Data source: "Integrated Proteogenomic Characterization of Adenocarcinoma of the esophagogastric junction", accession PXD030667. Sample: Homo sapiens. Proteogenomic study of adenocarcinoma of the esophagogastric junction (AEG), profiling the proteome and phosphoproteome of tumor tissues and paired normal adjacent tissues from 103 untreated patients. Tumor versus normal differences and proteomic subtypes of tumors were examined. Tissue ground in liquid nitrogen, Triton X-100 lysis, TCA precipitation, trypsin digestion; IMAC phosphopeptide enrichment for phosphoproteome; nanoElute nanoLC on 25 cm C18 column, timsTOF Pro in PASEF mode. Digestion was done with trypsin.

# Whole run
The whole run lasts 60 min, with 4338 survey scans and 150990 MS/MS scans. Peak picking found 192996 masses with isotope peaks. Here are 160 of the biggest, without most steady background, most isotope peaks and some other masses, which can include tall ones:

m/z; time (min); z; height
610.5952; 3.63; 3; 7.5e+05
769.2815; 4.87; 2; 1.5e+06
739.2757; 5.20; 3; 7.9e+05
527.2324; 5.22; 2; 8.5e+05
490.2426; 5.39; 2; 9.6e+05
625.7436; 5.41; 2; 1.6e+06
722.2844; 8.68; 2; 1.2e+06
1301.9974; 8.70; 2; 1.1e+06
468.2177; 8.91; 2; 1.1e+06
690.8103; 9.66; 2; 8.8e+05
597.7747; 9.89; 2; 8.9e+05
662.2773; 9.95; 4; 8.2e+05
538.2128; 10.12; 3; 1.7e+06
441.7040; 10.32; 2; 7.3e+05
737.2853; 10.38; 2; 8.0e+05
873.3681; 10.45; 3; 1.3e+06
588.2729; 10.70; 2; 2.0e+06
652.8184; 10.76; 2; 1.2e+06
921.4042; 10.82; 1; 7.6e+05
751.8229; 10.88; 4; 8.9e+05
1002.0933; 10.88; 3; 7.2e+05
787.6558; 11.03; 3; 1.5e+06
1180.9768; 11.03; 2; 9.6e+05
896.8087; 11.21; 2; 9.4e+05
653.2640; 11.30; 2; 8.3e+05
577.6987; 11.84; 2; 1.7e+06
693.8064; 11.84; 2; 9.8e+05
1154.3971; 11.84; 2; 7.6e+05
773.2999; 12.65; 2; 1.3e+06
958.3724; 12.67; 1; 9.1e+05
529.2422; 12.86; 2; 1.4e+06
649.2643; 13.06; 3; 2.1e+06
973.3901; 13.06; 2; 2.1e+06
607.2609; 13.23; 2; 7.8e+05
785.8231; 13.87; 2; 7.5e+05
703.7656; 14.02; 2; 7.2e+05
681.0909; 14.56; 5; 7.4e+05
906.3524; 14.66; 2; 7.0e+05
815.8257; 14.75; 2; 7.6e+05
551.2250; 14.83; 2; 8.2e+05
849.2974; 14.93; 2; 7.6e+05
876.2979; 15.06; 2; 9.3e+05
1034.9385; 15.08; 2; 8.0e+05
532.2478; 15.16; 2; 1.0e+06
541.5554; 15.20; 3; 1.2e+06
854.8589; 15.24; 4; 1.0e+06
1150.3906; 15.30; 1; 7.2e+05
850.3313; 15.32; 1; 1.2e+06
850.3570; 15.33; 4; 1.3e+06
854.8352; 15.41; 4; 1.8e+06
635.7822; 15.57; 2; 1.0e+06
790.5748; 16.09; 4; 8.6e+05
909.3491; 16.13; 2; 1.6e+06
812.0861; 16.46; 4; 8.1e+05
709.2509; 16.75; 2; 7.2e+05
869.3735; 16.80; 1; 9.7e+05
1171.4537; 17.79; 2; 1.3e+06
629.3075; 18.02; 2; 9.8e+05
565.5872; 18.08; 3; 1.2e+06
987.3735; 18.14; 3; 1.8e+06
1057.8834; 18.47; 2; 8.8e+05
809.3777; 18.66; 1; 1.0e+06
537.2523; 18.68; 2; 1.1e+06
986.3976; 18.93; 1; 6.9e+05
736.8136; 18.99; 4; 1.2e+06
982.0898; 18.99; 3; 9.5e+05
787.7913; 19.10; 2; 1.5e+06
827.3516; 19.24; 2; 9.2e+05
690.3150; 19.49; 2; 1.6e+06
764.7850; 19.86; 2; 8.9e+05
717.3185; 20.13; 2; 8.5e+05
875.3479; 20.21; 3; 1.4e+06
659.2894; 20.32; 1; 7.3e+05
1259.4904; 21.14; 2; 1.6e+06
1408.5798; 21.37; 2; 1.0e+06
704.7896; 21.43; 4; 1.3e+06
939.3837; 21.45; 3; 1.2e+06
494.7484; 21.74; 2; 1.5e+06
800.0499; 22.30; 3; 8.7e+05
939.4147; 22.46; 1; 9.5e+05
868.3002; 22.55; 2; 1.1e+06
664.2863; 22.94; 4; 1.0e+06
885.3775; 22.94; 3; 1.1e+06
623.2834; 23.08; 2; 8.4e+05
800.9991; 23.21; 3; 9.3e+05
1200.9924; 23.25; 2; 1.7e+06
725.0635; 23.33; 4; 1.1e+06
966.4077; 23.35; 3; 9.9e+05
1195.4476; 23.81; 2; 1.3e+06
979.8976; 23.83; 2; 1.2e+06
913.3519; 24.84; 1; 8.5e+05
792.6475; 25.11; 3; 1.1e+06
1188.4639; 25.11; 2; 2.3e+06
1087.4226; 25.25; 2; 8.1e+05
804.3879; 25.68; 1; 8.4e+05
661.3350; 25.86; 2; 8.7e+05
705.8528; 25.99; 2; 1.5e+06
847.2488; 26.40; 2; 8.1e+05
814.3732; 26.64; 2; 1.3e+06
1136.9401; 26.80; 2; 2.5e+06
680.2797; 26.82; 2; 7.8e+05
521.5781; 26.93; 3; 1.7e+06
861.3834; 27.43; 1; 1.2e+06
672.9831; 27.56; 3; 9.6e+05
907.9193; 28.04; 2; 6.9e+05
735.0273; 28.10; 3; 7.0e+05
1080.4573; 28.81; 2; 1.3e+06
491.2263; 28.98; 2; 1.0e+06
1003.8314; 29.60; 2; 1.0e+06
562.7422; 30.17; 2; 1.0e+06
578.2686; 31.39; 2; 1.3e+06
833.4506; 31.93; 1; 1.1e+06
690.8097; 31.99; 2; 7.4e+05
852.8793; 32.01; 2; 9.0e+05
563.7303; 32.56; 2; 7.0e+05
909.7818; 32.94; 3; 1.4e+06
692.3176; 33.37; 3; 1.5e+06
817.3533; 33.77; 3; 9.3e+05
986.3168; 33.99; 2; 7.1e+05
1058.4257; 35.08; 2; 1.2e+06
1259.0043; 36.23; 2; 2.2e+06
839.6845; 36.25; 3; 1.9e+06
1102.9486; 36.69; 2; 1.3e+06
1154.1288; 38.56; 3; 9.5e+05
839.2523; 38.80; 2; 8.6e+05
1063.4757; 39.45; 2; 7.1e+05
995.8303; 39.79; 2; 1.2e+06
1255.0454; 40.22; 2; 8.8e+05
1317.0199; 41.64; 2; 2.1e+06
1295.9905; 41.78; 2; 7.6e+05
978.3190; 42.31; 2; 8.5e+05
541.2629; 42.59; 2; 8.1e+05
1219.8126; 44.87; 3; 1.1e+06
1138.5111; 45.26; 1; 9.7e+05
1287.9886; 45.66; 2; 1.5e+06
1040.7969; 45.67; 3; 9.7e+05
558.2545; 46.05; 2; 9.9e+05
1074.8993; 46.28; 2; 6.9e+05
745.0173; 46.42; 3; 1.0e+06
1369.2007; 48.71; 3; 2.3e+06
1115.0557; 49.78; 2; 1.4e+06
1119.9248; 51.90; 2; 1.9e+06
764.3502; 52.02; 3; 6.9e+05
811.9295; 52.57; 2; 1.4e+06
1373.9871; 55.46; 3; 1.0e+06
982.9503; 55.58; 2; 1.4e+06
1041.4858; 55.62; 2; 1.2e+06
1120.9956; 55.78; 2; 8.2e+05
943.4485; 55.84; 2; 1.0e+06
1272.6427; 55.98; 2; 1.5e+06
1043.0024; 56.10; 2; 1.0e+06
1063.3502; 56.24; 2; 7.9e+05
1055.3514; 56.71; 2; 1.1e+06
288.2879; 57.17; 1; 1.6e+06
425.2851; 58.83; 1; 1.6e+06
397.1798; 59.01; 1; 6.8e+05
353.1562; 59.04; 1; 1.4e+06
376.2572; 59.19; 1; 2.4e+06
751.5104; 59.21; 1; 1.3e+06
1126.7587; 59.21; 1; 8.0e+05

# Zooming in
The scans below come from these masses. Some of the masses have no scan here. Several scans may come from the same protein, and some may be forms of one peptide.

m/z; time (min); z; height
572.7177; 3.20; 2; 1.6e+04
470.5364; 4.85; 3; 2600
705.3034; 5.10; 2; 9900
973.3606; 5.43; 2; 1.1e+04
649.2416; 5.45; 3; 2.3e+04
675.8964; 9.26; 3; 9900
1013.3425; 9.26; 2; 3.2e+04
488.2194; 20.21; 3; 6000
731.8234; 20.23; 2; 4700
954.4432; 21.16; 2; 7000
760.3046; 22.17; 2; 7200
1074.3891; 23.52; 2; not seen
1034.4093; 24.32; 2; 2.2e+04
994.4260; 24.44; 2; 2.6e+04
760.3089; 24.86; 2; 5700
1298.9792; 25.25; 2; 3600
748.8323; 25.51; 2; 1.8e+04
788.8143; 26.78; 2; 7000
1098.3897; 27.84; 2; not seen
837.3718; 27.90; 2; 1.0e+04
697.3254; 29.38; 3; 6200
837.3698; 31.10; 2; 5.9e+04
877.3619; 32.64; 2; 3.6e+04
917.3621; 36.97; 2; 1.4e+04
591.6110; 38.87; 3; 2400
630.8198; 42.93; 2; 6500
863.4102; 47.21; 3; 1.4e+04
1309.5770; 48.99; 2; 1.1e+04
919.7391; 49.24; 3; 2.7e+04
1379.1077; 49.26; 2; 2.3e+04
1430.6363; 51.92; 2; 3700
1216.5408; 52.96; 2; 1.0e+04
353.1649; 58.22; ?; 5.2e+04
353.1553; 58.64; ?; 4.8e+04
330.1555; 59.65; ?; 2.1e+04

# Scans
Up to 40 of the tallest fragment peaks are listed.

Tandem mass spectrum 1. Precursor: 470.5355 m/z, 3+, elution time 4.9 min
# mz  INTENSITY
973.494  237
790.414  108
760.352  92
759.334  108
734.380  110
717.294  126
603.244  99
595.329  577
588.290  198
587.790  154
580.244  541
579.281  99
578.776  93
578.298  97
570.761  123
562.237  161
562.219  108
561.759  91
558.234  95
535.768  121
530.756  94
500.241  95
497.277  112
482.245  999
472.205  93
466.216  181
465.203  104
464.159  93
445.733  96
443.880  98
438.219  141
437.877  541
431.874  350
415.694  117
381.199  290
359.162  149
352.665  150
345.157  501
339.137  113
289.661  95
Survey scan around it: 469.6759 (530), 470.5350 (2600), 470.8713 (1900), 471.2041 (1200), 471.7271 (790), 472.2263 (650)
Likeliest peptide: HNSPSGHLTHS[+79.9663]R - 95%
Source protein: Testis-expressed protein 2 (TEX2, Q8IWB9)
Peak annotations: 339.137 -> b3+, 580.244 -> b6+, 717.294 -> b7+, 415.694 -> b8++, 466.216 -> b9++, 381.199 -> y3-H3PO4+, 482.245 -> y4-H3PO4+, 562.219 -> y4-H2O+, 595.329 -> y5-H3PO4+, 973.494 -> y9-H3PO4+, 530.756 -> y10-H3PO4++, 587.790 -> y11-H3PO4++, 562.237 -> b6-H2O+, 437.877 -> precursor-H3PO4+++, 588.290 -> y11-H3PO4++ 13C

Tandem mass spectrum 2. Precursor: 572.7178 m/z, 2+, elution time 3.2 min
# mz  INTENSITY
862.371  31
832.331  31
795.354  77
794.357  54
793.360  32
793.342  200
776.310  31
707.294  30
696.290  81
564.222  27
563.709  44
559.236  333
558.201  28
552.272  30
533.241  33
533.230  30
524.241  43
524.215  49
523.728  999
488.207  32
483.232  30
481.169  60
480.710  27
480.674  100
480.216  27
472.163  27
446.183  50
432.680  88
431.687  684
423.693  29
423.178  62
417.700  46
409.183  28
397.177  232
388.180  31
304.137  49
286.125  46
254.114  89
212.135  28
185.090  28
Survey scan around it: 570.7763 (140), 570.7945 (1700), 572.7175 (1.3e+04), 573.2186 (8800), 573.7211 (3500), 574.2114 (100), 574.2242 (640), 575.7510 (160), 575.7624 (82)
Likeliest peptide: SPS[+79.9663]PHSC[+57.0215]HR - 99%
Source protein: Tumor necrosis factor alpha-induced protein 3 (TNFAIP3, P21580)
Peak annotations: 559.236 -> y4+, 696.290 -> y5+, 793.342 -> y6+, 397.177 -> y6++, 480.674 -> y7++, 185.090 -> b2+, 862.371 -> y7-H3PO4+, 431.687 -> y7-H3PO4++, 472.163 -> y7-NH3++, 480.216 -> y8-H3PO4++, 254.114 -> b3-H3PO4+, 523.728 -> precursor-H3PO4++, 563.709 -> precursor-H2O++

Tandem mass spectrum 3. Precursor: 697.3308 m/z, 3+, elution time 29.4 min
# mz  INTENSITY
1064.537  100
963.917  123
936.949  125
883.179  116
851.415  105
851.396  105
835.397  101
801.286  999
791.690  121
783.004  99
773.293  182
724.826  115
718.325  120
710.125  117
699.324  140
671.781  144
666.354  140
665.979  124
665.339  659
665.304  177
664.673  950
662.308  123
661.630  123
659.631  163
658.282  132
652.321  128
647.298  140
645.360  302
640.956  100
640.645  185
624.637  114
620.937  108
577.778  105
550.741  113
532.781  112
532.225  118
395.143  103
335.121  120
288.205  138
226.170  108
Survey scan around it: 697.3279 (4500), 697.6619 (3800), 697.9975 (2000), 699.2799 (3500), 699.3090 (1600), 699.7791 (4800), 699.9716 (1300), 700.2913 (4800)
Likeliest peptide: RAS[+79.9663]YNEPKPEVTYISQK - 70%; or RASY[+79.9663]NEPKPEVTYISQK - 20%
Source protein: Testis-expressed protein 2 (TEX2, Q8IWB9)
Peak annotations under the best match: 532.781 -> y9++, 645.360 -> y11++, 395.143 -> b3+, 801.286 -> b6+, 577.778 -> b10-H3PO4++, 718.325 -> b12-NH3++, 963.917 -> b16-NH3++, 773.293 -> a6+, 664.673 -> precursor-H3PO4+++

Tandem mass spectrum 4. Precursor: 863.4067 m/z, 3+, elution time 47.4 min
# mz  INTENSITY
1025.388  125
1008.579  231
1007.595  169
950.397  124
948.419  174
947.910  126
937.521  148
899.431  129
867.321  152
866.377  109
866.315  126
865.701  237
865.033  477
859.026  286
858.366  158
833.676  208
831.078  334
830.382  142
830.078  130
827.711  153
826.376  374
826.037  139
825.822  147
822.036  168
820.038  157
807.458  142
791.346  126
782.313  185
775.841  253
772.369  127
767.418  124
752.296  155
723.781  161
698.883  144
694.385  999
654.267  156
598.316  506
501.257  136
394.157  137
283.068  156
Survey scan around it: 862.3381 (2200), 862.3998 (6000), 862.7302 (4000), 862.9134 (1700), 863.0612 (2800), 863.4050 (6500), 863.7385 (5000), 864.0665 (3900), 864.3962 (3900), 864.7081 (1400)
Likeliest peptide: REGS[+79.9663]LEDPQTDSSVSLLPHLEAK - 60%
Source protein: Cardiotrophin-1 (CTF1, Q16619), if the peptide is right
Peak annotations: 694.385 -> y6+, 807.458 -> y7+, 1007.595 -> y9+, 752.296 -> b6+, 867.321 -> b7+, 947.910 -> b17++, 782.313 -> b14-H2O++, 825.822 -> b15-H2O++, 948.419 -> b17++ 13C

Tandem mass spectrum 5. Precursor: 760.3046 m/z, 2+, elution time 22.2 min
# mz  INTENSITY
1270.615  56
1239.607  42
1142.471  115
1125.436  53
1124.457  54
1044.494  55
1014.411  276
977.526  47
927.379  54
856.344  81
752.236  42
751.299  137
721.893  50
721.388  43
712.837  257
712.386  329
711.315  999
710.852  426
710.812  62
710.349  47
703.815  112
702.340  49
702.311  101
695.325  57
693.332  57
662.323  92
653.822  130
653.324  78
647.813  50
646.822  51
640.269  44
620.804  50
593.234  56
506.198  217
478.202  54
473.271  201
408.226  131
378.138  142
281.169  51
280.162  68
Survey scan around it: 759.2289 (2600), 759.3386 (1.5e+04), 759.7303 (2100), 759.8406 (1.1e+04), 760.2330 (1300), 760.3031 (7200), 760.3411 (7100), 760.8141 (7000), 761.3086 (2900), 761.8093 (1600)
Likeliest peptide: S[+79.9663]PLQSAESS[+79.9663]PTAGK - 95%
Source protein: Testis-expressed protein 2 (TEX2, Q8IWB9)
Peak annotations: 473.271 -> y5+, 640.269 -> y6+, 856.344 -> y8+, 927.379 -> y9+, 1014.411 -> y10+, 1142.471 -> y11+, 378.138 -> b3+, 506.198 -> b4+, 593.234 -> b5+, 1044.494 -> y11-H3PO4+, 1124.457 -> y11-H2O+, 1125.436 -> y11-NH3+, 280.162 -> b3-H3PO4+, 408.226 -> b4-H3PO4+, 478.202 -> a4+, 711.315 -> precursor-H3PO4++, 751.299 -> precursor-H2O++

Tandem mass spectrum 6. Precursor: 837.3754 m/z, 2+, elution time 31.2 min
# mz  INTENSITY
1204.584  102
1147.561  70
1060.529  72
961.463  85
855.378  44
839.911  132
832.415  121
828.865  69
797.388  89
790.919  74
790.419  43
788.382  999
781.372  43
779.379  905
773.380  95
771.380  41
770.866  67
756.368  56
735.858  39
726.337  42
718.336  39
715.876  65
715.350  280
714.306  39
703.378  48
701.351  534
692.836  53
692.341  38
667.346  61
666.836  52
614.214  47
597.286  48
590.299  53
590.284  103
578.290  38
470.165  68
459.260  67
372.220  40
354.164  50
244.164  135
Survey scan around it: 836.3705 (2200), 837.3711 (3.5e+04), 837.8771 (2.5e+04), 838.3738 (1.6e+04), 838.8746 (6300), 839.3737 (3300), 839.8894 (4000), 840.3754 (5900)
Likeliest peptide: SSS[+79.9663]KGSVEEIMSQPK - 60%; or S[+79.9663]SSKGSVEEIMSQPK - 30%; or SS[+79.9663]SKGSVEEIMSQPK - 10%
Source protein: Testis-expressed protein 2 (TEX2, Q8IWB9)
Peak annotations under the best match: 244.164 -> y2+, 372.220 -> y3+, 459.260 -> y4+, 590.299 -> y5+, 703.378 -> y6+, 832.415 -> y7+, 961.463 -> y8+, 1060.529 -> y9+, 1147.561 -> y10+, 1204.584 -> y11+, 666.836 -> y12++, 470.165 -> b4+, 614.214 -> b6+, 701.351 -> y13-H3PO4++, 788.382 -> precursor-H3PO4++, 828.865 -> precursor-NH3++

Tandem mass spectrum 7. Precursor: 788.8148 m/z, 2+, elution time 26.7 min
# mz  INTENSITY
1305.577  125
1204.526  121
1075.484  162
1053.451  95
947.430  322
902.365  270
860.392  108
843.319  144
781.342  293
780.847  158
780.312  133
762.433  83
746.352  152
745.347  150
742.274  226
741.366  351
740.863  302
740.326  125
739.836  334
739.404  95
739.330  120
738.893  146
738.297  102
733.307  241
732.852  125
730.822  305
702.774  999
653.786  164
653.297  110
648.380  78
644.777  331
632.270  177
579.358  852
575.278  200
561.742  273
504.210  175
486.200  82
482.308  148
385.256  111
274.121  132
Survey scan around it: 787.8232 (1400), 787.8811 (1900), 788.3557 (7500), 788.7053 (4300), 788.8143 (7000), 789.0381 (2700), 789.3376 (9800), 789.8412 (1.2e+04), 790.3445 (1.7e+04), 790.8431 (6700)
Likeliest peptide: TAPSS[+79.9663]PLTS[+79.9663]PSDTR - 90%
Source protein: Testis-expressed protein 2 (TEX2, Q8IWB9)
Peak annotations: 575.278 -> y5+, 742.274 -> y6+, 843.319 -> y7+, 1053.451 -> y9+, 702.774 -> y12++, 738.297 -> y13++, 745.347 -> y7-H3PO4+, 561.742 -> y10-H3PO4++, 653.786 -> y12-H3PO4++, 739.836 -> precursor-H3PO4++, 780.312 -> precursor-NH3++

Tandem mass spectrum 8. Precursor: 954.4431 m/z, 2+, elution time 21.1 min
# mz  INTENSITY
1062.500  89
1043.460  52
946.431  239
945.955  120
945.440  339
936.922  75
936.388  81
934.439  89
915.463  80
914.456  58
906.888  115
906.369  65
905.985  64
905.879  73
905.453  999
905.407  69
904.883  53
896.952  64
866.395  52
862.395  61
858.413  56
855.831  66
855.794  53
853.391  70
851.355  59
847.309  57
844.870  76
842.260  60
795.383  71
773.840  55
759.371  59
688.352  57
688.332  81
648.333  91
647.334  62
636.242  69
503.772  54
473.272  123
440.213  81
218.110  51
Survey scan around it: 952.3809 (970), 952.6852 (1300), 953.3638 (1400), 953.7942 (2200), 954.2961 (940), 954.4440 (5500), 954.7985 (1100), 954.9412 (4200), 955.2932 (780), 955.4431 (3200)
Likeliest peptide: S[+79.9663]PQRSPLQSAESSPTAGK - 60%; or SPQRS[+79.9663]PLQSAESSPTAGK - 30%
Source protein: Testis-expressed protein 2 (TEX2, Q8IWB9)
Peak annotations under the best match: 473.272 -> y5+, 647.334 -> y7+, 934.439 -> y10+, 1062.500 -> y11+, 636.242 -> b5+, 1043.460 -> b9-H2O+, 905.453 -> precursor-H3PO4++, 945.440 -> precursor-H2O++

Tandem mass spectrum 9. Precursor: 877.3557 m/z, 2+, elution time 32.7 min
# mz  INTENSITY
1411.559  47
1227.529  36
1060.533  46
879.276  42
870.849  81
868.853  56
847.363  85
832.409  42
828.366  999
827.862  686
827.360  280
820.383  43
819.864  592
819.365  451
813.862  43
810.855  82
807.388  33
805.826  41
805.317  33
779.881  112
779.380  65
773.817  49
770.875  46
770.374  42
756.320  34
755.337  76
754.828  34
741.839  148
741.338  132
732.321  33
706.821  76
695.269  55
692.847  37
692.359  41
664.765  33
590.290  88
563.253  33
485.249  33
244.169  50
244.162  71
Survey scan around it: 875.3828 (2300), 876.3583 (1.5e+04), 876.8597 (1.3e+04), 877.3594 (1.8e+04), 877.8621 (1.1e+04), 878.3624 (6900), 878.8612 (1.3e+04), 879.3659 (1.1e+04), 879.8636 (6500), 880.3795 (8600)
Likeliest peptide: SSS[+79.9663]KGS[+79.9663]VEEIMSQPK - 70%; or S[+79.9663]SSKGS[+79.9663]VEEIMSQPK - 25%
Source protein: Testis-expressed protein 2 (TEX2, Q8IWB9)
Peak annotations under the best match: 244.169 -> y2+, 590.290 -> y5+, 832.409 -> y7+, 1060.533 -> y9+, 1227.529 -> y10+, 706.821 -> y12++, 741.338 -> y13-H3PO4++, 695.269 -> b7-H3PO4+, 828.366 -> precursor-H3PO4++, 868.853 -> precursor-NH3++, 741.839 -> y13-H3PO4++ 13C

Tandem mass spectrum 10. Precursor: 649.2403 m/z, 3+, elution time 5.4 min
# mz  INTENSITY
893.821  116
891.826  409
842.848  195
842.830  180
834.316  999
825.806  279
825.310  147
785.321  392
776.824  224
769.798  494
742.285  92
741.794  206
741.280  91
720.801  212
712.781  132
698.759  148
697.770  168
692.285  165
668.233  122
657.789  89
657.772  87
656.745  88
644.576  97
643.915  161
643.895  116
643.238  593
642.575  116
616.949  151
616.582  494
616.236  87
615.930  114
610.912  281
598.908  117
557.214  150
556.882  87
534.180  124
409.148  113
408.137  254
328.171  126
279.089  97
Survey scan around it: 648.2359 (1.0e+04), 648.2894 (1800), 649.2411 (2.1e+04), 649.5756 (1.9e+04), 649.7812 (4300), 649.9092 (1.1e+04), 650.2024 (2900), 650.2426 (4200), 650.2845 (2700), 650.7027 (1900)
Likeliest peptide: YDEGSGGS[+79.9663]GDEGRDEAHK - 55%; or YDEGS[+79.9663]GGSGDEGRDEAHK - 35%
Source protein: ATP-dependent DNA helicase Q5 (RECQL5, O94762)
Peak annotations under the best match: 697.770 -> y13++, 741.280 -> y14++, 769.798 -> y15++, 834.316 -> y16++, 891.826 -> y17++, 408.137 -> b3+, 692.285 -> y14-H3PO4++, 720.801 -> y15-H3PO4++, 785.321 -> y16-H3PO4++, 825.310 -> y16-H2O++, 825.806 -> y16-NH3++, 842.848 -> y17-H3PO4++, 534.180 -> b5-H2O+, 616.582 -> precursor-H3PO4+++, 643.238 -> precursor-H2O+++

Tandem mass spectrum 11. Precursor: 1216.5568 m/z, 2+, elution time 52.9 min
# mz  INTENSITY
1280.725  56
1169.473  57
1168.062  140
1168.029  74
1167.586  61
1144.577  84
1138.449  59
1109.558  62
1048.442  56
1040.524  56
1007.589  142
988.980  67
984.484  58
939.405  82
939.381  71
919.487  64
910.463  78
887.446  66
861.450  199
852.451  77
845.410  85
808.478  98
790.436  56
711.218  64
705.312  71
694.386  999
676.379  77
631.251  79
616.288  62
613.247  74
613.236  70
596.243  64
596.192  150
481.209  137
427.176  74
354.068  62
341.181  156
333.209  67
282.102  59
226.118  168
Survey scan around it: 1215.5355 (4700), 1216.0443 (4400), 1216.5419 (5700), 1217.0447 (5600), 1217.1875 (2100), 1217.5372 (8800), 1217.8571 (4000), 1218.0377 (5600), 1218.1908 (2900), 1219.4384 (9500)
Likeliest peptide: EGS[+79.9663]LEDPQTDSSVSLLPHLEAK - 90%
Source protein: Cardiotrophin-1 (CTF1, Q16619)
Peak annotations: 694.386 -> y6+, 1007.589 -> y9+, 1280.725 -> y12+, 861.450 -> y16++, 354.068 -> b3+, 596.192 -> b5+, 711.218 -> b6+, 676.379 -> y6-H2O+, 790.436 -> y7-NH3+, 852.451 -> y16-H2O++, 910.463 -> y17-NH3++, 613.247 -> b6-H3PO4+, 939.405 -> b9-H3PO4+, 226.118 -> internal PQ

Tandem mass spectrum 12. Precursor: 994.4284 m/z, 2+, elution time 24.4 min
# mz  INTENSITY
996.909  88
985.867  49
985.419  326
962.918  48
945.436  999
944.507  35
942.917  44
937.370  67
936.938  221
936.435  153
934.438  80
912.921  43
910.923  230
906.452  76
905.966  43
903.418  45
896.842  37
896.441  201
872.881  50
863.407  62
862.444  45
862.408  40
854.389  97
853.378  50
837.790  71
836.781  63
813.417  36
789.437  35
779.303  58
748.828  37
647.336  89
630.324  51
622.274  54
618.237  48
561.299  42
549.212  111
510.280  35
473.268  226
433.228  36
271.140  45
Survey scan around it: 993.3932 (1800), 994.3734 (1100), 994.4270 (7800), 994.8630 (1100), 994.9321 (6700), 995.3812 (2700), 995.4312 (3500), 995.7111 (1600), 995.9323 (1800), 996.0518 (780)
Likeliest peptide: S[+79.9663]PQRS[+79.9663]PLQSAESSPTAGK - 90%
Source protein: Testis-expressed protein 2 (TEX2, Q8IWB9)
Peak annotations: 473.268 -> y5+, 647.336 -> y7+, 934.438 -> y10+, 862.408 -> y16++, 910.923 -> y17++, 549.212 -> b4+, 813.417 -> y16-H3PO4++, 618.237 -> b5-H3PO4+, 622.274 -> b11-H3PO4++, 945.436 -> precursor-H3PO4++, 985.419 -> precursor-H2O++

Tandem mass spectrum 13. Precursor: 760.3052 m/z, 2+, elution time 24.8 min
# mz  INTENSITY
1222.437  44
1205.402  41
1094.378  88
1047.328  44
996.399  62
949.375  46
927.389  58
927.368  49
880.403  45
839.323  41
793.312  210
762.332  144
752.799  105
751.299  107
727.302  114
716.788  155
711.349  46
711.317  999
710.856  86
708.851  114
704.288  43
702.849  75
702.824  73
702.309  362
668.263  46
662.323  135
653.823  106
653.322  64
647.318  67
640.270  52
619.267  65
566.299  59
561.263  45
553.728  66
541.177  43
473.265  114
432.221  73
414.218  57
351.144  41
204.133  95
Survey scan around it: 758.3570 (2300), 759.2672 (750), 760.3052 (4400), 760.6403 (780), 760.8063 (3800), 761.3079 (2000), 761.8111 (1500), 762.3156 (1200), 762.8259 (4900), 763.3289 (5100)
Same precursor as scan 5, but 3 min later. A modification may sit on another residue here, which would move the fragments between the two sites. The peaks in common include that scan's y5+, y6+ and y9+.
Likeliest peptide: SPLQS[+79.9663]AESS[+79.9663]PTAGK - 90%
Source protein: Testis-expressed protein 2 (TEX2, Q8IWB9)
Peak annotations: 204.133 -> y2+, 473.265 -> y5+, 640.270 -> y6+, 727.302 -> y7+, 927.389 -> y9+, 1094.378 -> y10+, 1222.437 -> y11+, 668.263 -> y12++, 716.788 -> y13++, 793.312 -> b7+, 1047.328 -> b9+, 839.323 -> y8-NH3+, 996.399 -> y10-H3PO4+, 1205.402 -> y11-NH3+, 619.267 -> y12-H3PO4++, 566.299 -> b6-H3PO4+, 949.375 -> b9-H3PO4+, 711.317 -> precursor-H3PO4++, 751.299 -> precursor-H2O++

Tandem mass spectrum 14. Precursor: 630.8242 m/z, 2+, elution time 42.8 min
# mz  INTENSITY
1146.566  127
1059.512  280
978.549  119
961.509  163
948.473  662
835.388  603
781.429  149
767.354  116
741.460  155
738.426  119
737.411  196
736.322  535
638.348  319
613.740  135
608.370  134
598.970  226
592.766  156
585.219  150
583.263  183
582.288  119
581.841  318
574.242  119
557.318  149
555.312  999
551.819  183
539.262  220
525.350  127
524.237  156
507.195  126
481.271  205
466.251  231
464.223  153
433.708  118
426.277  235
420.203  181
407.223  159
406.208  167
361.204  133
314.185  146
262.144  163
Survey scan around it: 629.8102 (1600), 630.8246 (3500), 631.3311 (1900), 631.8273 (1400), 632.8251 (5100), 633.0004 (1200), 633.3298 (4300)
Likeliest peptide: AIQIVT[+79.9663]PPVDK - 99%
Source protein: Caspase-10 (CASP10, Q92851)
Peak annotations: 262.144 -> y2+, 361.204 -> y3+, 555.312 -> y5+, 736.322 -> y6+, 835.388 -> y7+, 948.473 -> y8+, 426.277 -> b4+, 638.348 -> y6-H3PO4+, 737.411 -> y7-H3PO4+, 978.549 -> y9-H3PO4+, 1059.512 -> y9-NH3+, 608.370 -> b6-H3PO4+, 581.841 -> precursor-H3PO4++

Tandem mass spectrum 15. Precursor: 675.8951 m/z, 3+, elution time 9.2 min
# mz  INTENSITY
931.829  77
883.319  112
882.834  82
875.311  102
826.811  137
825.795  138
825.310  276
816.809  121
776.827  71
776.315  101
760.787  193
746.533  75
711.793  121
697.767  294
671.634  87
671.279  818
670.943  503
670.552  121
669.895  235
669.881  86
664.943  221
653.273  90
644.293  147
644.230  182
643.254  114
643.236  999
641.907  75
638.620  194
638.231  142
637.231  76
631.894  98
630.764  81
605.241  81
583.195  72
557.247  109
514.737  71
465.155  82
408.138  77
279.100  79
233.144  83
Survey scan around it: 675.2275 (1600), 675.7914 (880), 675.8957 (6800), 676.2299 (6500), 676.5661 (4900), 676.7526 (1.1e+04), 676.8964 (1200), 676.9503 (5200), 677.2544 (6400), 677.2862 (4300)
Likeliest peptide: YDEGS[+79.9663]GGS[+79.9663]GDEGRDEAHK - 90%
Source protein: ATP-dependent DNA helicase Q5 (RECQL5, O94762)
Peak annotations: 557.247 -> y10++, 697.767 -> y13++, 931.829 -> y17++, 279.100 -> b2+, 408.138 -> b3+, 465.155 -> b4+, 760.787 -> y15-H3PO4++, 825.310 -> y16-H3PO4++, 882.834 -> y17-H3PO4++, 643.236 -> precursor-H3PO4+++, 669.895 -> precursor-H2O+++

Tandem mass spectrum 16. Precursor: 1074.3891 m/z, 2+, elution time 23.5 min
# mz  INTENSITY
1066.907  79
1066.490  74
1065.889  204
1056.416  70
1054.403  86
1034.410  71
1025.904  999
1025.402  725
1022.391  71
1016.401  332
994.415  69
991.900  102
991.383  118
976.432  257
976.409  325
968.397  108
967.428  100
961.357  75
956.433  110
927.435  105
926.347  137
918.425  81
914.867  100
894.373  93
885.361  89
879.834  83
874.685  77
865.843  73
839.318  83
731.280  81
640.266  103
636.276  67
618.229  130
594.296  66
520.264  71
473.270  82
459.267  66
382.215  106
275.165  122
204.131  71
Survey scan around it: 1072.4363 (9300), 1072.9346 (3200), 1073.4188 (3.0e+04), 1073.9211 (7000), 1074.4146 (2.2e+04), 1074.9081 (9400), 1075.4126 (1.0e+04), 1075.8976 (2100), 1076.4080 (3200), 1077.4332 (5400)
Compared with scan 13, the neutral mass is about 628.17 Da heavier. Recurring here: that scan's y2+, y5+ and y6+.
Likeliest peptide: S[+79.9663]PQRS[+79.9663]PLQSAES[+79.9663]S[+79.9663]PTAGK - 50%; or S[+79.9663]PQRS[+79.9663]PLQS[+79.9663]AESS[+79.9663]PTAGK - 30%
Source protein: Testis-expressed protein 2 (TEX2, Q8IWB9)
Peak annotations under the best match: 204.131 -> y2+, 275.165 -> y3+, 473.270 -> y5+, 640.266 -> y6+, 926.347 -> b7+, 1054.403 -> b8+, 618.229 -> b5-H3PO4+, 956.433 -> b8-H3PO4+, 1025.402 -> precursor-H3PO4++, 382.215 -> internal PQR, 1025.904 -> precursor-H3PO4++ 13C

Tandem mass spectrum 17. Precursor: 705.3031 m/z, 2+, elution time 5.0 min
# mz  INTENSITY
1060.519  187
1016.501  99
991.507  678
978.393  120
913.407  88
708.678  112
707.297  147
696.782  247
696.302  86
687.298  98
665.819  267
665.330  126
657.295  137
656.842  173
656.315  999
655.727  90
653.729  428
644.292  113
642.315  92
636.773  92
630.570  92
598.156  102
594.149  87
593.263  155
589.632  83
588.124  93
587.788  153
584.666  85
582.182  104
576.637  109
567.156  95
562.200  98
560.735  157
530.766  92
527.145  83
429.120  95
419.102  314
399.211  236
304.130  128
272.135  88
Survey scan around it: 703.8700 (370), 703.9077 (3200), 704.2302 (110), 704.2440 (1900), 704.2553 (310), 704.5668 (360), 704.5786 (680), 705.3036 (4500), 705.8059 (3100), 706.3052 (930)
Likeliest peptide: HNS[+79.9663]PSGHLTHSR - 90%
Source protein: Testis-expressed protein 2 (TEX2, Q8IWB9)
Peak annotations: 399.211 -> y3+, 991.507 -> y9+, 636.773 -> y11++, 419.102 -> b3+, 1060.519 -> y10-H3PO4+, 530.766 -> y10-H3PO4++, 587.788 -> y11-H3PO4++, 656.315 -> precursor-H3PO4++, 696.302 -> precursor-H2O++, 696.782 -> precursor-NH3++

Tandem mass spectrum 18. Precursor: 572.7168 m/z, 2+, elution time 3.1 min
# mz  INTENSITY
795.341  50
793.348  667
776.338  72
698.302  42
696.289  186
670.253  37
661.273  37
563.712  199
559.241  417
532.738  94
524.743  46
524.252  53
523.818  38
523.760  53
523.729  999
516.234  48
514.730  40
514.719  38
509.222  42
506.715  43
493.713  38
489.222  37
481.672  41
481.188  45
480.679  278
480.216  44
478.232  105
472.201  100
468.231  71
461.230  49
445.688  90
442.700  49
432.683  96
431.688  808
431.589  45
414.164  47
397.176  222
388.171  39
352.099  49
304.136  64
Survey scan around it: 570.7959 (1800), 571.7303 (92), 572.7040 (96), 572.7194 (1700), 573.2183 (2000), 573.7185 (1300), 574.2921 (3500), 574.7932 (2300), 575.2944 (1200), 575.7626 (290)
Same precursor as scan 2 and at about the same time. Shared peaks include scan 2's y4+, y5+, y6+, y6++ and y7++.
Likeliest peptide: SPS[+79.9663]PHSC[+57.0215]HR - 98%
Source protein: Tumor necrosis factor alpha-induced protein 3 (TNFAIP3, P21580)
Peak annotations: 472.201 -> y3+, 559.241 -> y4+, 696.289 -> y5+, 793.348 -> y6+, 397.176 -> y6++, 480.679 -> y7++, 776.338 -> y6-NH3+, 388.171 -> y6-H2O++, 431.688 -> y7-H3PO4++, 480.216 -> y8-H3PO4++, 523.729 -> precursor-H3PO4++, 563.712 -> precursor-H2O++

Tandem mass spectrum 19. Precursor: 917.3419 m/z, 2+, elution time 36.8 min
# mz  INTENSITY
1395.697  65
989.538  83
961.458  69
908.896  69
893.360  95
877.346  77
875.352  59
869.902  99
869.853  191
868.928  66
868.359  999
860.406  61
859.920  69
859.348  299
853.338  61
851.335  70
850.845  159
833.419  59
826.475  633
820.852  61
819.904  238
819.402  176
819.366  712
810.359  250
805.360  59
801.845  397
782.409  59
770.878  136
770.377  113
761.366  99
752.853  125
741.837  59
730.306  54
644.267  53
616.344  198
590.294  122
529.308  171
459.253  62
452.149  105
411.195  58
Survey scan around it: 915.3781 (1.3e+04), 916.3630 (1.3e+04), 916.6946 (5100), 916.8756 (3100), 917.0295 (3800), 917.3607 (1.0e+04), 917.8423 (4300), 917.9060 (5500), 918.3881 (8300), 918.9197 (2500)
Likeliest peptide: S[+79.9663]SS[+79.9663]KGS[+79.9663]VEEIMSQPK - 30%; or S[+79.9663]S[+79.9663]SKGS[+79.9663]VEEIMSQPK - 20%; or SS[+79.9663]S[+79.9663]KGS[+79.9663]VEEIMSQPK - 10%
Source protein: Testis-expressed protein 2 (TEX2, Q8IWB9), if the peptide is right
Peak annotations under the best match: 459.253 -> y4+, 590.294 -> y5+, 961.458 -> y8+, 452.149 -> b4-H3PO4+, 868.359 -> precursor-H3PO4++

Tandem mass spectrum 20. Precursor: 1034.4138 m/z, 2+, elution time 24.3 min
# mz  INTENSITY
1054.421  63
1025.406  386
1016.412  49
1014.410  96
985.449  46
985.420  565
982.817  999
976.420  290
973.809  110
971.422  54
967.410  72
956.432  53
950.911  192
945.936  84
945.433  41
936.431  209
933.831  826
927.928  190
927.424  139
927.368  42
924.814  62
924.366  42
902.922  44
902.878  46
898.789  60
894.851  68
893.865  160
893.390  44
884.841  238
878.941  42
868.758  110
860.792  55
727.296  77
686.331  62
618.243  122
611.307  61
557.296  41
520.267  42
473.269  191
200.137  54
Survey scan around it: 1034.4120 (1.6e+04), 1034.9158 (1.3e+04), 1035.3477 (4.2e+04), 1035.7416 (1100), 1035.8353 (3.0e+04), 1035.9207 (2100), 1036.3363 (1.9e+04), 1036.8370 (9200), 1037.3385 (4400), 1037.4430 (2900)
Relative to scan 12, the neutral mass is about 79.97 Da heavier. The peaks in common include that scan's y5+. Moved by the same mass, divided by the ion's charge: scan 12's y7+ to 727.296, y10+ to 1014.410, y17++ to 950.911.
Likeliest peptide: S[+79.9663]PQRS[+79.9663]PLQSAESS[+79.9663]PTAGK - 65%; or S[+79.9663]PQRS[+79.9663]PLQSAES[+79.9663]SPTAGK - 20%
Source protein: Testis-expressed protein 2 (TEX2, Q8IWB9), if the peptide is right
Peak annotations under the best match: 473.269 -> y5+, 727.296 -> y7+, 927.368 -> y9+, 1014.410 -> y10+, 950.911 -> y17++, 1054.421 -> b8+, 893.390 -> y16-H2O++, 893.865 -> y16-NH3++, 618.243 -> b5-H3PO4+, 956.432 -> b8-H3PO4+, 985.420 -> precursor-H3PO4++, 1025.406 -> precursor-H2O++

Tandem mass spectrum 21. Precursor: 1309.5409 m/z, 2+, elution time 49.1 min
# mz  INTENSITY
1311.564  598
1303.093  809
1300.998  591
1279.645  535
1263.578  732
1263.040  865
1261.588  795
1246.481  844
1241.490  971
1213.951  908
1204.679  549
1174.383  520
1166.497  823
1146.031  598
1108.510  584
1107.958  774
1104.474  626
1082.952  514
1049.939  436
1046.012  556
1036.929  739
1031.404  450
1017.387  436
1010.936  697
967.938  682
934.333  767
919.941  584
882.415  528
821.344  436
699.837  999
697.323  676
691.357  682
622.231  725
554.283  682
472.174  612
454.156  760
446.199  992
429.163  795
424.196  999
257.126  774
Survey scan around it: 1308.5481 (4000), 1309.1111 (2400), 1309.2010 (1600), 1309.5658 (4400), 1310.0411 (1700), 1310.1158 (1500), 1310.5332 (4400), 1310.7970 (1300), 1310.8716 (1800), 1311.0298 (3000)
Likeliest peptide: unknown

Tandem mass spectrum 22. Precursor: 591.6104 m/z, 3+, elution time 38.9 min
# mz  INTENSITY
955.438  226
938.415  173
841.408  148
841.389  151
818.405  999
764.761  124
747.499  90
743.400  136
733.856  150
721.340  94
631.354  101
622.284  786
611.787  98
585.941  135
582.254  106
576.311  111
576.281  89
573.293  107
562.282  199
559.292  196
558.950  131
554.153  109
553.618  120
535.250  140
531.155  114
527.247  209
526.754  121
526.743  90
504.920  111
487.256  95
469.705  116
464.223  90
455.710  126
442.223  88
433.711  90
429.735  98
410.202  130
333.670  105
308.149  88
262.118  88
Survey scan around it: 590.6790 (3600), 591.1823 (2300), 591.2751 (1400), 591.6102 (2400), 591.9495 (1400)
Likeliest peptide: RKS[+79.9663]ELFNPVSLDC[+57.0215]K - 90%
Source protein: DNA-directed RNA polymerase II subunit GRINL1A (POLR2M, P0CAP2)
Peak annotations: 535.250 -> y4+, 622.284 -> y5+, 818.405 -> y7+, 841.389 -> b6+, 955.438 -> b7+, 526.754 -> b8++, 576.281 -> b9++, 733.856 -> b12++, 938.415 -> b7-NH3+, 469.705 -> b7-NH3++, 558.950 -> precursor-H3PO4+++, 585.941 -> precursor-NH3+++, 262.118 -> internal FN

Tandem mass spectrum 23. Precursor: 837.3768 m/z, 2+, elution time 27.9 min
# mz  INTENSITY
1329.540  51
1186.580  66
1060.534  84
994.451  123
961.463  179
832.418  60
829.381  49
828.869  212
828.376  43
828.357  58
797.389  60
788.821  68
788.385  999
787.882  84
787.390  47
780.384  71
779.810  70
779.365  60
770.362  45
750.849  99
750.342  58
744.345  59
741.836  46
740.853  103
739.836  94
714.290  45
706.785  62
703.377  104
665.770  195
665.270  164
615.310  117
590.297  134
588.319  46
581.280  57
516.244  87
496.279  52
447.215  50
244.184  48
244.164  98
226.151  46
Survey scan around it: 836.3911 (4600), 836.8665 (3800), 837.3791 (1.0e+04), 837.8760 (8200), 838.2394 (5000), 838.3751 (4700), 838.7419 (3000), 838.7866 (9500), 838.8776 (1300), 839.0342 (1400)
Likeliest peptide: SSSKGS[+79.9663]VEEIMSQPK - 95%
Source protein: Testis-expressed protein 2 (TEX2, Q8IWB9)
Peak annotations: 244.164 -> y2+, 590.297 -> y5+, 703.377 -> y6+, 832.418 -> y7+, 961.463 -> y8+, 1060.534 -> y9+, 750.342 -> y13++, 447.215 -> b5+, 1186.580 -> y11-H3PO4+, 741.836 -> y13-NH3++, 516.244 -> b6-H3PO4+, 615.310 -> b7-H3PO4+, 744.345 -> b8-H3PO4+, 706.785 -> b13-H2O++, 788.385 -> precursor-H3PO4++, 828.376 -> precursor-H2O++, 828.869 -> precursor-NH3++, 750.849 -> y13++ 13C

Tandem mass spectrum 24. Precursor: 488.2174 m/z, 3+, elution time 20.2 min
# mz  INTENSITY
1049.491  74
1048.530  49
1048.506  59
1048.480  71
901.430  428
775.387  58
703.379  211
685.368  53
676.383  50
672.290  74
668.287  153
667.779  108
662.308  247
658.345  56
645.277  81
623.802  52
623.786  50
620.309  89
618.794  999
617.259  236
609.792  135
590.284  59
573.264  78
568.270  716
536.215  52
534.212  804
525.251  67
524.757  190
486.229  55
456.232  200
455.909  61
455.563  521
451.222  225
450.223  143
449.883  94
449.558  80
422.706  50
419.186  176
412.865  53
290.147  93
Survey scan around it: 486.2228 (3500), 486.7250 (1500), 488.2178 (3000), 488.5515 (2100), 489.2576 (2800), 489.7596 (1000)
Likeliest peptide: KTSFGS[+79.9663]LKDEDR - 99%
Source protein: NADH dehydrogenase [ubiquinone] flavoprotein 1, mitochondrial (NDUFV1, P49821)
Peak annotations: 290.147 -> y2+, 419.186 -> y3+, 534.212 -> y4+, 662.308 -> y5+, 775.387 -> y6+, 617.259 -> y10++, 667.779 -> y11++, 645.277 -> y5-NH3+, 422.706 -> y7-H3PO4++, 901.430 -> y8-H3PO4+, 451.222 -> y8-H3PO4++, 1048.506 -> y9-H3PO4+, 524.757 -> y9-H3PO4++, 568.270 -> y10-H3PO4++, 618.794 -> y11-H3PO4++, 590.284 -> b6-H3PO4+, 703.379 -> b7-H3PO4+, 455.563 -> precursor-H3PO4+++

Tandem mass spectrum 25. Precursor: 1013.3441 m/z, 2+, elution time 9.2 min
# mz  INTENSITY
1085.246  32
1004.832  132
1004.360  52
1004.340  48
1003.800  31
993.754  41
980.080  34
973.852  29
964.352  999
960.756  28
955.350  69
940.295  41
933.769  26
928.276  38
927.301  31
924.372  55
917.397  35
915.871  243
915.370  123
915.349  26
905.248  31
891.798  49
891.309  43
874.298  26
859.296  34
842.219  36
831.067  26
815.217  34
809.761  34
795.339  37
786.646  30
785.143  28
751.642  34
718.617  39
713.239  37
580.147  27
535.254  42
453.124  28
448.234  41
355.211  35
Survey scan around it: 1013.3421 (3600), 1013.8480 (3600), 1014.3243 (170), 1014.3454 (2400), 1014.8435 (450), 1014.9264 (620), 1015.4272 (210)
Likeliest peptide: YDEGS[+79.9663]GGS[+79.9663]GDEGRDEAHK - 75%; or Y[+79.9663]DEGSGGS[+79.9663]GDEGRDEAHK - 10%
Source protein: ATP-dependent DNA helicase Q5 (RECQL5, O94762)
Peak annotations under the best match: 355.211 -> y3+, 874.298 -> y16++, 1085.246 -> b10+, 940.295 -> b17++, 815.217 -> b8-H3PO4+, 891.309 -> b17-H3PO4++, 964.352 -> precursor-H3PO4++, 1004.340 -> precursor-H2O++, 1004.832 -> precursor-NH3++

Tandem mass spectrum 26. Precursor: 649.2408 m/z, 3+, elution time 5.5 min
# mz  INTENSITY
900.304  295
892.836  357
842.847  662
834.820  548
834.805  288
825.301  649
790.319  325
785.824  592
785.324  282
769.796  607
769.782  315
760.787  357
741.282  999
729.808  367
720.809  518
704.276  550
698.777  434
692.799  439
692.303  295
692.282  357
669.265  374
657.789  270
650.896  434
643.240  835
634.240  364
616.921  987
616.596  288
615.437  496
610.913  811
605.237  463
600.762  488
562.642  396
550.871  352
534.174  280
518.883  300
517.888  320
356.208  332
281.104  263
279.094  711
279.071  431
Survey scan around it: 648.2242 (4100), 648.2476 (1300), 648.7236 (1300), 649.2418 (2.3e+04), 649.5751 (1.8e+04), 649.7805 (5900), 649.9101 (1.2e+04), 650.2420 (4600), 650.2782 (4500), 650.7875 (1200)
Likeliest peptide: YDEGS[+79.9663]GGSGDEGRDEAHK - 90%
Source protein: ATP-dependent DNA helicase Q5 (RECQL5, O94762)
Peak annotations: 600.762 -> y11++, 657.789 -> y13++, 741.282 -> y14++, 769.796 -> y15++, 279.094 -> b2+, 900.304 -> b17++, 692.303 -> y14-H3PO4++, 720.809 -> y15-H3PO4++, 760.787 -> y15-H2O++, 785.324 -> y16-H3PO4++, 825.301 -> y16-H2O++, 842.847 -> y17-H3PO4++, 534.174 -> b5-H3PO4+, 643.240 -> precursor-H2O+++, 692.799 -> y14-H3PO4++ 13C

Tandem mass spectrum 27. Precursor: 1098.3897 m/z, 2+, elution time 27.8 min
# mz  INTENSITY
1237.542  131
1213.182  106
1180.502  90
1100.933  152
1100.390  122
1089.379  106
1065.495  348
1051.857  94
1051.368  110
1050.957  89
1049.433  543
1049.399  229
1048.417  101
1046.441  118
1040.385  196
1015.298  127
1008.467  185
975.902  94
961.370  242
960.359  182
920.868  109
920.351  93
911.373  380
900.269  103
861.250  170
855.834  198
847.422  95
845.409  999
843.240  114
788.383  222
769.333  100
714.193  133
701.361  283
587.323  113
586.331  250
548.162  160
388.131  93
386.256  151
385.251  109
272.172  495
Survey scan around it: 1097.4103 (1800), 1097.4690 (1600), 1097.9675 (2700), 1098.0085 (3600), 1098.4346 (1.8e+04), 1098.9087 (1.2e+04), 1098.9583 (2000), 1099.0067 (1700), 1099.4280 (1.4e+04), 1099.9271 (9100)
Likeliest peptide: EEEC[+57.0215]DS[+79.9663]EGDGYGSDSNIPR - 99%
Source protein: Testis-expressed protein 2 (TEX2, Q8IWB9)
Peak annotations: 272.172 -> y2+, 385.251 -> y3+, 586.331 -> y5+, 701.361 -> y6+, 788.383 -> y7+, 845.409 -> y8+, 1008.467 -> y9+, 1065.495 -> y10+, 1180.502 -> y11+, 1237.542 -> y12+, 388.131 -> b3+, 548.162 -> b4+, 855.834 -> y16-H3PO4++, 920.351 -> y17-H3PO4++, 960.359 -> y17-H2O++, 861.250 -> b7-H3PO4+, 1049.399 -> precursor-H3PO4++, 1089.379 -> precursor-H2O++

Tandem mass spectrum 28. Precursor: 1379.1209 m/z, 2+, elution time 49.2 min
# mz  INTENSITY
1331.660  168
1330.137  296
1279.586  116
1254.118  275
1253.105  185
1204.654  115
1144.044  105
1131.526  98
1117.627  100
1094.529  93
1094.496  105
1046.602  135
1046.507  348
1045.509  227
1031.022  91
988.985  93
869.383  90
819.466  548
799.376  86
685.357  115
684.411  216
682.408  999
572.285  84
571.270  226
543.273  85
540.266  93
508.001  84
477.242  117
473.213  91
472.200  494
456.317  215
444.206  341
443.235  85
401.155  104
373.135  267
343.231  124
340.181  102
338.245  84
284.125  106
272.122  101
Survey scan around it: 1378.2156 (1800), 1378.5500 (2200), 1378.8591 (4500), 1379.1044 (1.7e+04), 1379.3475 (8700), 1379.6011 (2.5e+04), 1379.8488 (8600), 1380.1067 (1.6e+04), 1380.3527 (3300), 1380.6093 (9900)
Likeliest peptide: AEDGVVLDS[+79.9663]EDEVDSAVQHPELPVK - 75%; or AEDGVVLDSEDEVDS[+79.9663]AVQHPELPVK - 15%
Source protein: Testis-expressed protein 2 (TEX2, Q8IWB9)
Peak annotations under the best match: 343.231 -> y3+, 456.317 -> y4+, 682.408 -> y6+, 819.466 -> y7+, 1046.602 -> y9+, 1117.627 -> y10+, 1204.654 -> y11+, 373.135 -> b4+, 472.200 -> b5+, 571.270 -> b6+, 799.376 -> b8+, 1094.529 -> y20-H3PO4++, 444.206 -> a5+, 543.273 -> a6+, 1330.137 -> precursor-H3PO4++, 272.122 -> internal DGV, 477.242 -> internal HPEL

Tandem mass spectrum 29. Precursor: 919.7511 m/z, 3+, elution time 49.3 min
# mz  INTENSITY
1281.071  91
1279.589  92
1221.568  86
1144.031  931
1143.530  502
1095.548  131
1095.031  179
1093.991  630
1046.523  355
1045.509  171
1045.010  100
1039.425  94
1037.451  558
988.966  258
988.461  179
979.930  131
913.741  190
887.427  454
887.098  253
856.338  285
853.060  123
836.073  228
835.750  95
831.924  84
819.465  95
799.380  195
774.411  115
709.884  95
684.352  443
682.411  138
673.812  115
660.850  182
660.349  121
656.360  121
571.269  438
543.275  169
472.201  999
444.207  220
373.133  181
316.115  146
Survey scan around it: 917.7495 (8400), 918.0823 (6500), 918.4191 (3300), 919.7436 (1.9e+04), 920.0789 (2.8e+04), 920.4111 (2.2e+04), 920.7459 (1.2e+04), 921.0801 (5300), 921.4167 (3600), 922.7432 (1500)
Likeliest peptide: AEDGVVLDS[+79.9663]EDEVDSAVQHPELPVK - 95%
Source protein: Testis-expressed protein 2 (TEX2, Q8IWB9)
Peak annotations: 682.411 -> y6+, 819.465 -> y7+, 660.349 -> y12++, 709.884 -> y13++, 774.411 -> y14++, 831.924 -> y15++, 979.930 -> y17++, 1037.451 -> y18++, 1093.991 -> y19++, 1143.530 -> y20++, 1221.568 -> y22++, 853.060 -> y23+++, 316.115 -> b3+, 373.133 -> b4+, 472.201 -> b5+, 571.269 -> b6+, 684.352 -> b7+, 799.380 -> b8+, 887.427 -> y16-H2O++, 988.461 -> y18-H3PO4++, 1045.010 -> y19-H3PO4++, 444.207 -> a5+, 543.275 -> a6+, 656.360 -> a7+, 887.098 -> precursor-H3PO4+++, 913.741 -> precursor-H2O+++, 660.850 -> y12++ 13C, 988.966 -> y18-H3PO4++ 13C, 1045.509 -> y19-H3PO4++ 13C, 1144.031 -> y20++ 13C

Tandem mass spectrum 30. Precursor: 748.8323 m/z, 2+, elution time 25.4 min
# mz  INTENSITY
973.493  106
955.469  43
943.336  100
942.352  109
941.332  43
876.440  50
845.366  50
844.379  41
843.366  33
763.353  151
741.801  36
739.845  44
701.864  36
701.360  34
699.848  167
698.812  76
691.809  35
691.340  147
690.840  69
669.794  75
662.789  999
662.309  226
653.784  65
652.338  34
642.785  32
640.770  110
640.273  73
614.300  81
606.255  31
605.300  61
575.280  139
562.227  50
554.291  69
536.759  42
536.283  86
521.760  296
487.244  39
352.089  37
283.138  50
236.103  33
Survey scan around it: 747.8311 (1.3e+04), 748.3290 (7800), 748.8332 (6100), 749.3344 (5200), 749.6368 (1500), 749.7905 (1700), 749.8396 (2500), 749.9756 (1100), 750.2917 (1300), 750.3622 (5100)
Against scan 7, the neutral mass is about 79.96 Da lighter. Recurring here: scan 7's y5+. Moved by the same mass, divided by the ion's charge: that scan's y6+ to 662.309, y7+ to 763.353, y9+ to 973.493, y12++ to 662.789.
Likeliest peptide: TAPSS[+79.9663]PLTSPSDTR - 95%
Source protein: Testis-expressed protein 2 (TEX2, Q8IWB9)
Peak annotations: 575.280 -> y5+, 662.309 -> y6+, 763.353 -> y7+, 876.440 -> y8+, 973.493 -> y9+, 487.244 -> y9++, 662.789 -> y12++, 955.469 -> y9-H2O+, 521.760 -> y10-H3PO4++, 562.227 -> y10-NH3++, 653.784 -> y12-H2O++, 699.848 -> precursor-H3PO4++, 352.089 -> internal PSS[+79.9663]

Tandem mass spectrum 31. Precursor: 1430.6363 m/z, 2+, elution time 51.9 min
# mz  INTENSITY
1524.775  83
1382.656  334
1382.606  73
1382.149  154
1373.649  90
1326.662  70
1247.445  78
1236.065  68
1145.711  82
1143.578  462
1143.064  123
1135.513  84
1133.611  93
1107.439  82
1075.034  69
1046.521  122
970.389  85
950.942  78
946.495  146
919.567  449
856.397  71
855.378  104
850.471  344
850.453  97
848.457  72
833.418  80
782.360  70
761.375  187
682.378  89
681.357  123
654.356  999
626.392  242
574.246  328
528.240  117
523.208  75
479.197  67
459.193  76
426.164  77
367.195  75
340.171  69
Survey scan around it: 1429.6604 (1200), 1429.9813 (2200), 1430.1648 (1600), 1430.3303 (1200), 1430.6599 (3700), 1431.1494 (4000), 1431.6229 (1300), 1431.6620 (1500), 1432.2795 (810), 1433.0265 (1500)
Likeliest peptide: no peptide assigned

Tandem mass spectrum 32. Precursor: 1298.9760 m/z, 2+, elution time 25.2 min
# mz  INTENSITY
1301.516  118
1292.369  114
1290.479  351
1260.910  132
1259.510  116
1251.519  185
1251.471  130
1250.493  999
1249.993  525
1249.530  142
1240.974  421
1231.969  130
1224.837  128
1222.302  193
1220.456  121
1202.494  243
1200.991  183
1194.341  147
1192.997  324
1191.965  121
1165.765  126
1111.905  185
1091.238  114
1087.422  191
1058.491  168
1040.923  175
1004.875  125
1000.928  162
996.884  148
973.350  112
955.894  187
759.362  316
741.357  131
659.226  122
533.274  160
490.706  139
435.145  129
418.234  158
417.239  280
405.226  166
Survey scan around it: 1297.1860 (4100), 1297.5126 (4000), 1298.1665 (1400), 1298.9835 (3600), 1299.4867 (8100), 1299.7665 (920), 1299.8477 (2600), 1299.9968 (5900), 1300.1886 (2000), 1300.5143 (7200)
Likeliest peptide: S[+79.9663]ESDGNPTTEDESSRS[+79.9663]PEDLER - 10%; or SES[+79.9663]DGNPTTEDESSRS[+79.9663]PEDLER - 5%; or SESDGNPTTEDES[+79.9663]SRS[+79.9663]PEDLER - 5%; or SESDGNPTTEDESS[+79.9663]RS[+79.9663]PEDLER - 5%
Source protein: Homeobox protein SIX5 (SIX5, Q8N196), if the peptide is right
Peak annotations under the best match: 417.239 -> y3+, 955.894 -> y16-NH3++, 1000.928 -> y18-H3PO4++, 1040.923 -> y18-H2O++, 1249.993 -> precursor-H3PO4++, 1290.479 -> precursor-NH3++, 1250.493 -> precursor-H3PO4++ 13C

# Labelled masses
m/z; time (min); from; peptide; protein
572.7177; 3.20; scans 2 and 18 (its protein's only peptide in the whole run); SPS[+79.9663]PHSC[+57.0215]HR; TNFAIP3 (rests on one peptide)
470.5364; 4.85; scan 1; HNSPSGHLTHS[+79.9663]R; TEX2
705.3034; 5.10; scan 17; HNS[+79.9663]PSGHLTHSR; TEX2
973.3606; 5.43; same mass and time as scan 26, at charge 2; YDEGS[+79.9663]GGSGDEGRDEAHK; RECQL5
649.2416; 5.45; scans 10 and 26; YDEGS[+79.9663]GGSGDEGRDEAHK; RECQL5
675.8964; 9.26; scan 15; YDEGS[+79.9663]GGS[+79.9663]GDEGRDEAHK; RECQL5
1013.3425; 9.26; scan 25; YDEGS[+79.9663]GGS[+79.9663]GDEGRDEAHK (site uncertain); RECQL5
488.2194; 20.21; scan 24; KTSFGS[+79.9663]LKDEDR; NDUFV1
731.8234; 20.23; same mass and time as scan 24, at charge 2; KTSFGS[+79.9663]LKDEDR; NDUFV1
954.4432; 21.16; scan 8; S[+79.9663]PQRSPLQSAESSPTAGK (site uncertain); TEX2
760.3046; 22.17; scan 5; S[+79.9663]PLQSAESS[+79.9663]PTAGK; TEX2
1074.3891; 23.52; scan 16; S[+79.9663]PQRS[+79.9663]PLQSAES[+79.9663]S[+79.9663]PTAGK (site uncertain); TEX2
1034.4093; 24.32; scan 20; S[+79.9663]PQRS[+79.9663]PLQSAESS[+79.9663]PTAGK (uncertain); TEX2, if the peptide is right
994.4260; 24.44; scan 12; S[+79.9663]PQRS[+79.9663]PLQSAESSPTAGK; TEX2
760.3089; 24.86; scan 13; SPLQS[+79.9663]AESS[+79.9663]PTAGK; TEX2
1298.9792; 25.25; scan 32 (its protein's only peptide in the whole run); S[+79.9663]ESDGNPTTEDESSRS[+79.9663]PEDLER (only a guess); SIX5, if the peptide is right (rests on one peptide)
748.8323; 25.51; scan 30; TAPSS[+79.9663]PLTSPSDTR; TEX2
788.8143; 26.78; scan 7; TAPSS[+79.9663]PLTS[+79.9663]PSDTR; TEX2
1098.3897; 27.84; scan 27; EEEC[+57.0215]DS[+79.9663]EGDGYGSDSNIPR; TEX2
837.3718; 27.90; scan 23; SSSKGS[+79.9663]VEEIMSQPK; TEX2
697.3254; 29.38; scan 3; RAS[+79.9663]YNEPKPEVTYISQK (site uncertain); TEX2
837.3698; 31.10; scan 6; SSS[+79.9663]KGSVEEIMSQPK (site uncertain); TEX2
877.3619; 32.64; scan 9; SSS[+79.9663]KGS[+79.9663]VEEIMSQPK (site uncertain); TEX2
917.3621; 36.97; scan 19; S[+79.9663]SS[+79.9663]KGS[+79.9663]VEEIMSQPK (only a guess); TEX2, if the peptide is right
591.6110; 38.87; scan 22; RKS[+79.9663]ELFNPVSLDC[+57.0215]K; POLR2M
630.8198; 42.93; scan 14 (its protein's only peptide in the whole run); AIQIVT[+79.9663]PPVDK; CASP10 (rests on one peptide)
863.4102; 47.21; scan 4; REGS[+79.9663]LEDPQTDSSVSLLPHLEAK (uncertain); CTF1, if the peptide is right
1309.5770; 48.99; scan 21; no label; -
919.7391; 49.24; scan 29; AEDGVVLDS[+79.9663]EDEVDSAVQHPELPVK; TEX2
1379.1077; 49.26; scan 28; AEDGVVLDS[+79.9663]EDEVDSAVQHPELPVK (site uncertain); TEX2
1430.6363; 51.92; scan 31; no label; -
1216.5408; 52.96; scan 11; EGS[+79.9663]LEDPQTDSSVSLLPHLEAK; CTF1
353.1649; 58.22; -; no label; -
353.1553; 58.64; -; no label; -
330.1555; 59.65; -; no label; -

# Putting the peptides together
- Scans 1, 3, 5, 6, 7, 8, 9, 12, 13, 16, 17, 23, 27, 28, 29 and 30: 8 peptides of Testis-expressed protein 2 (TEX2, Q8IWB9). These scans cover residues 262-275, 348-366, 450-474, 591-607, 734-760 and 790-807 of its 1127 residues. Scans 19 and 20 may belong here too.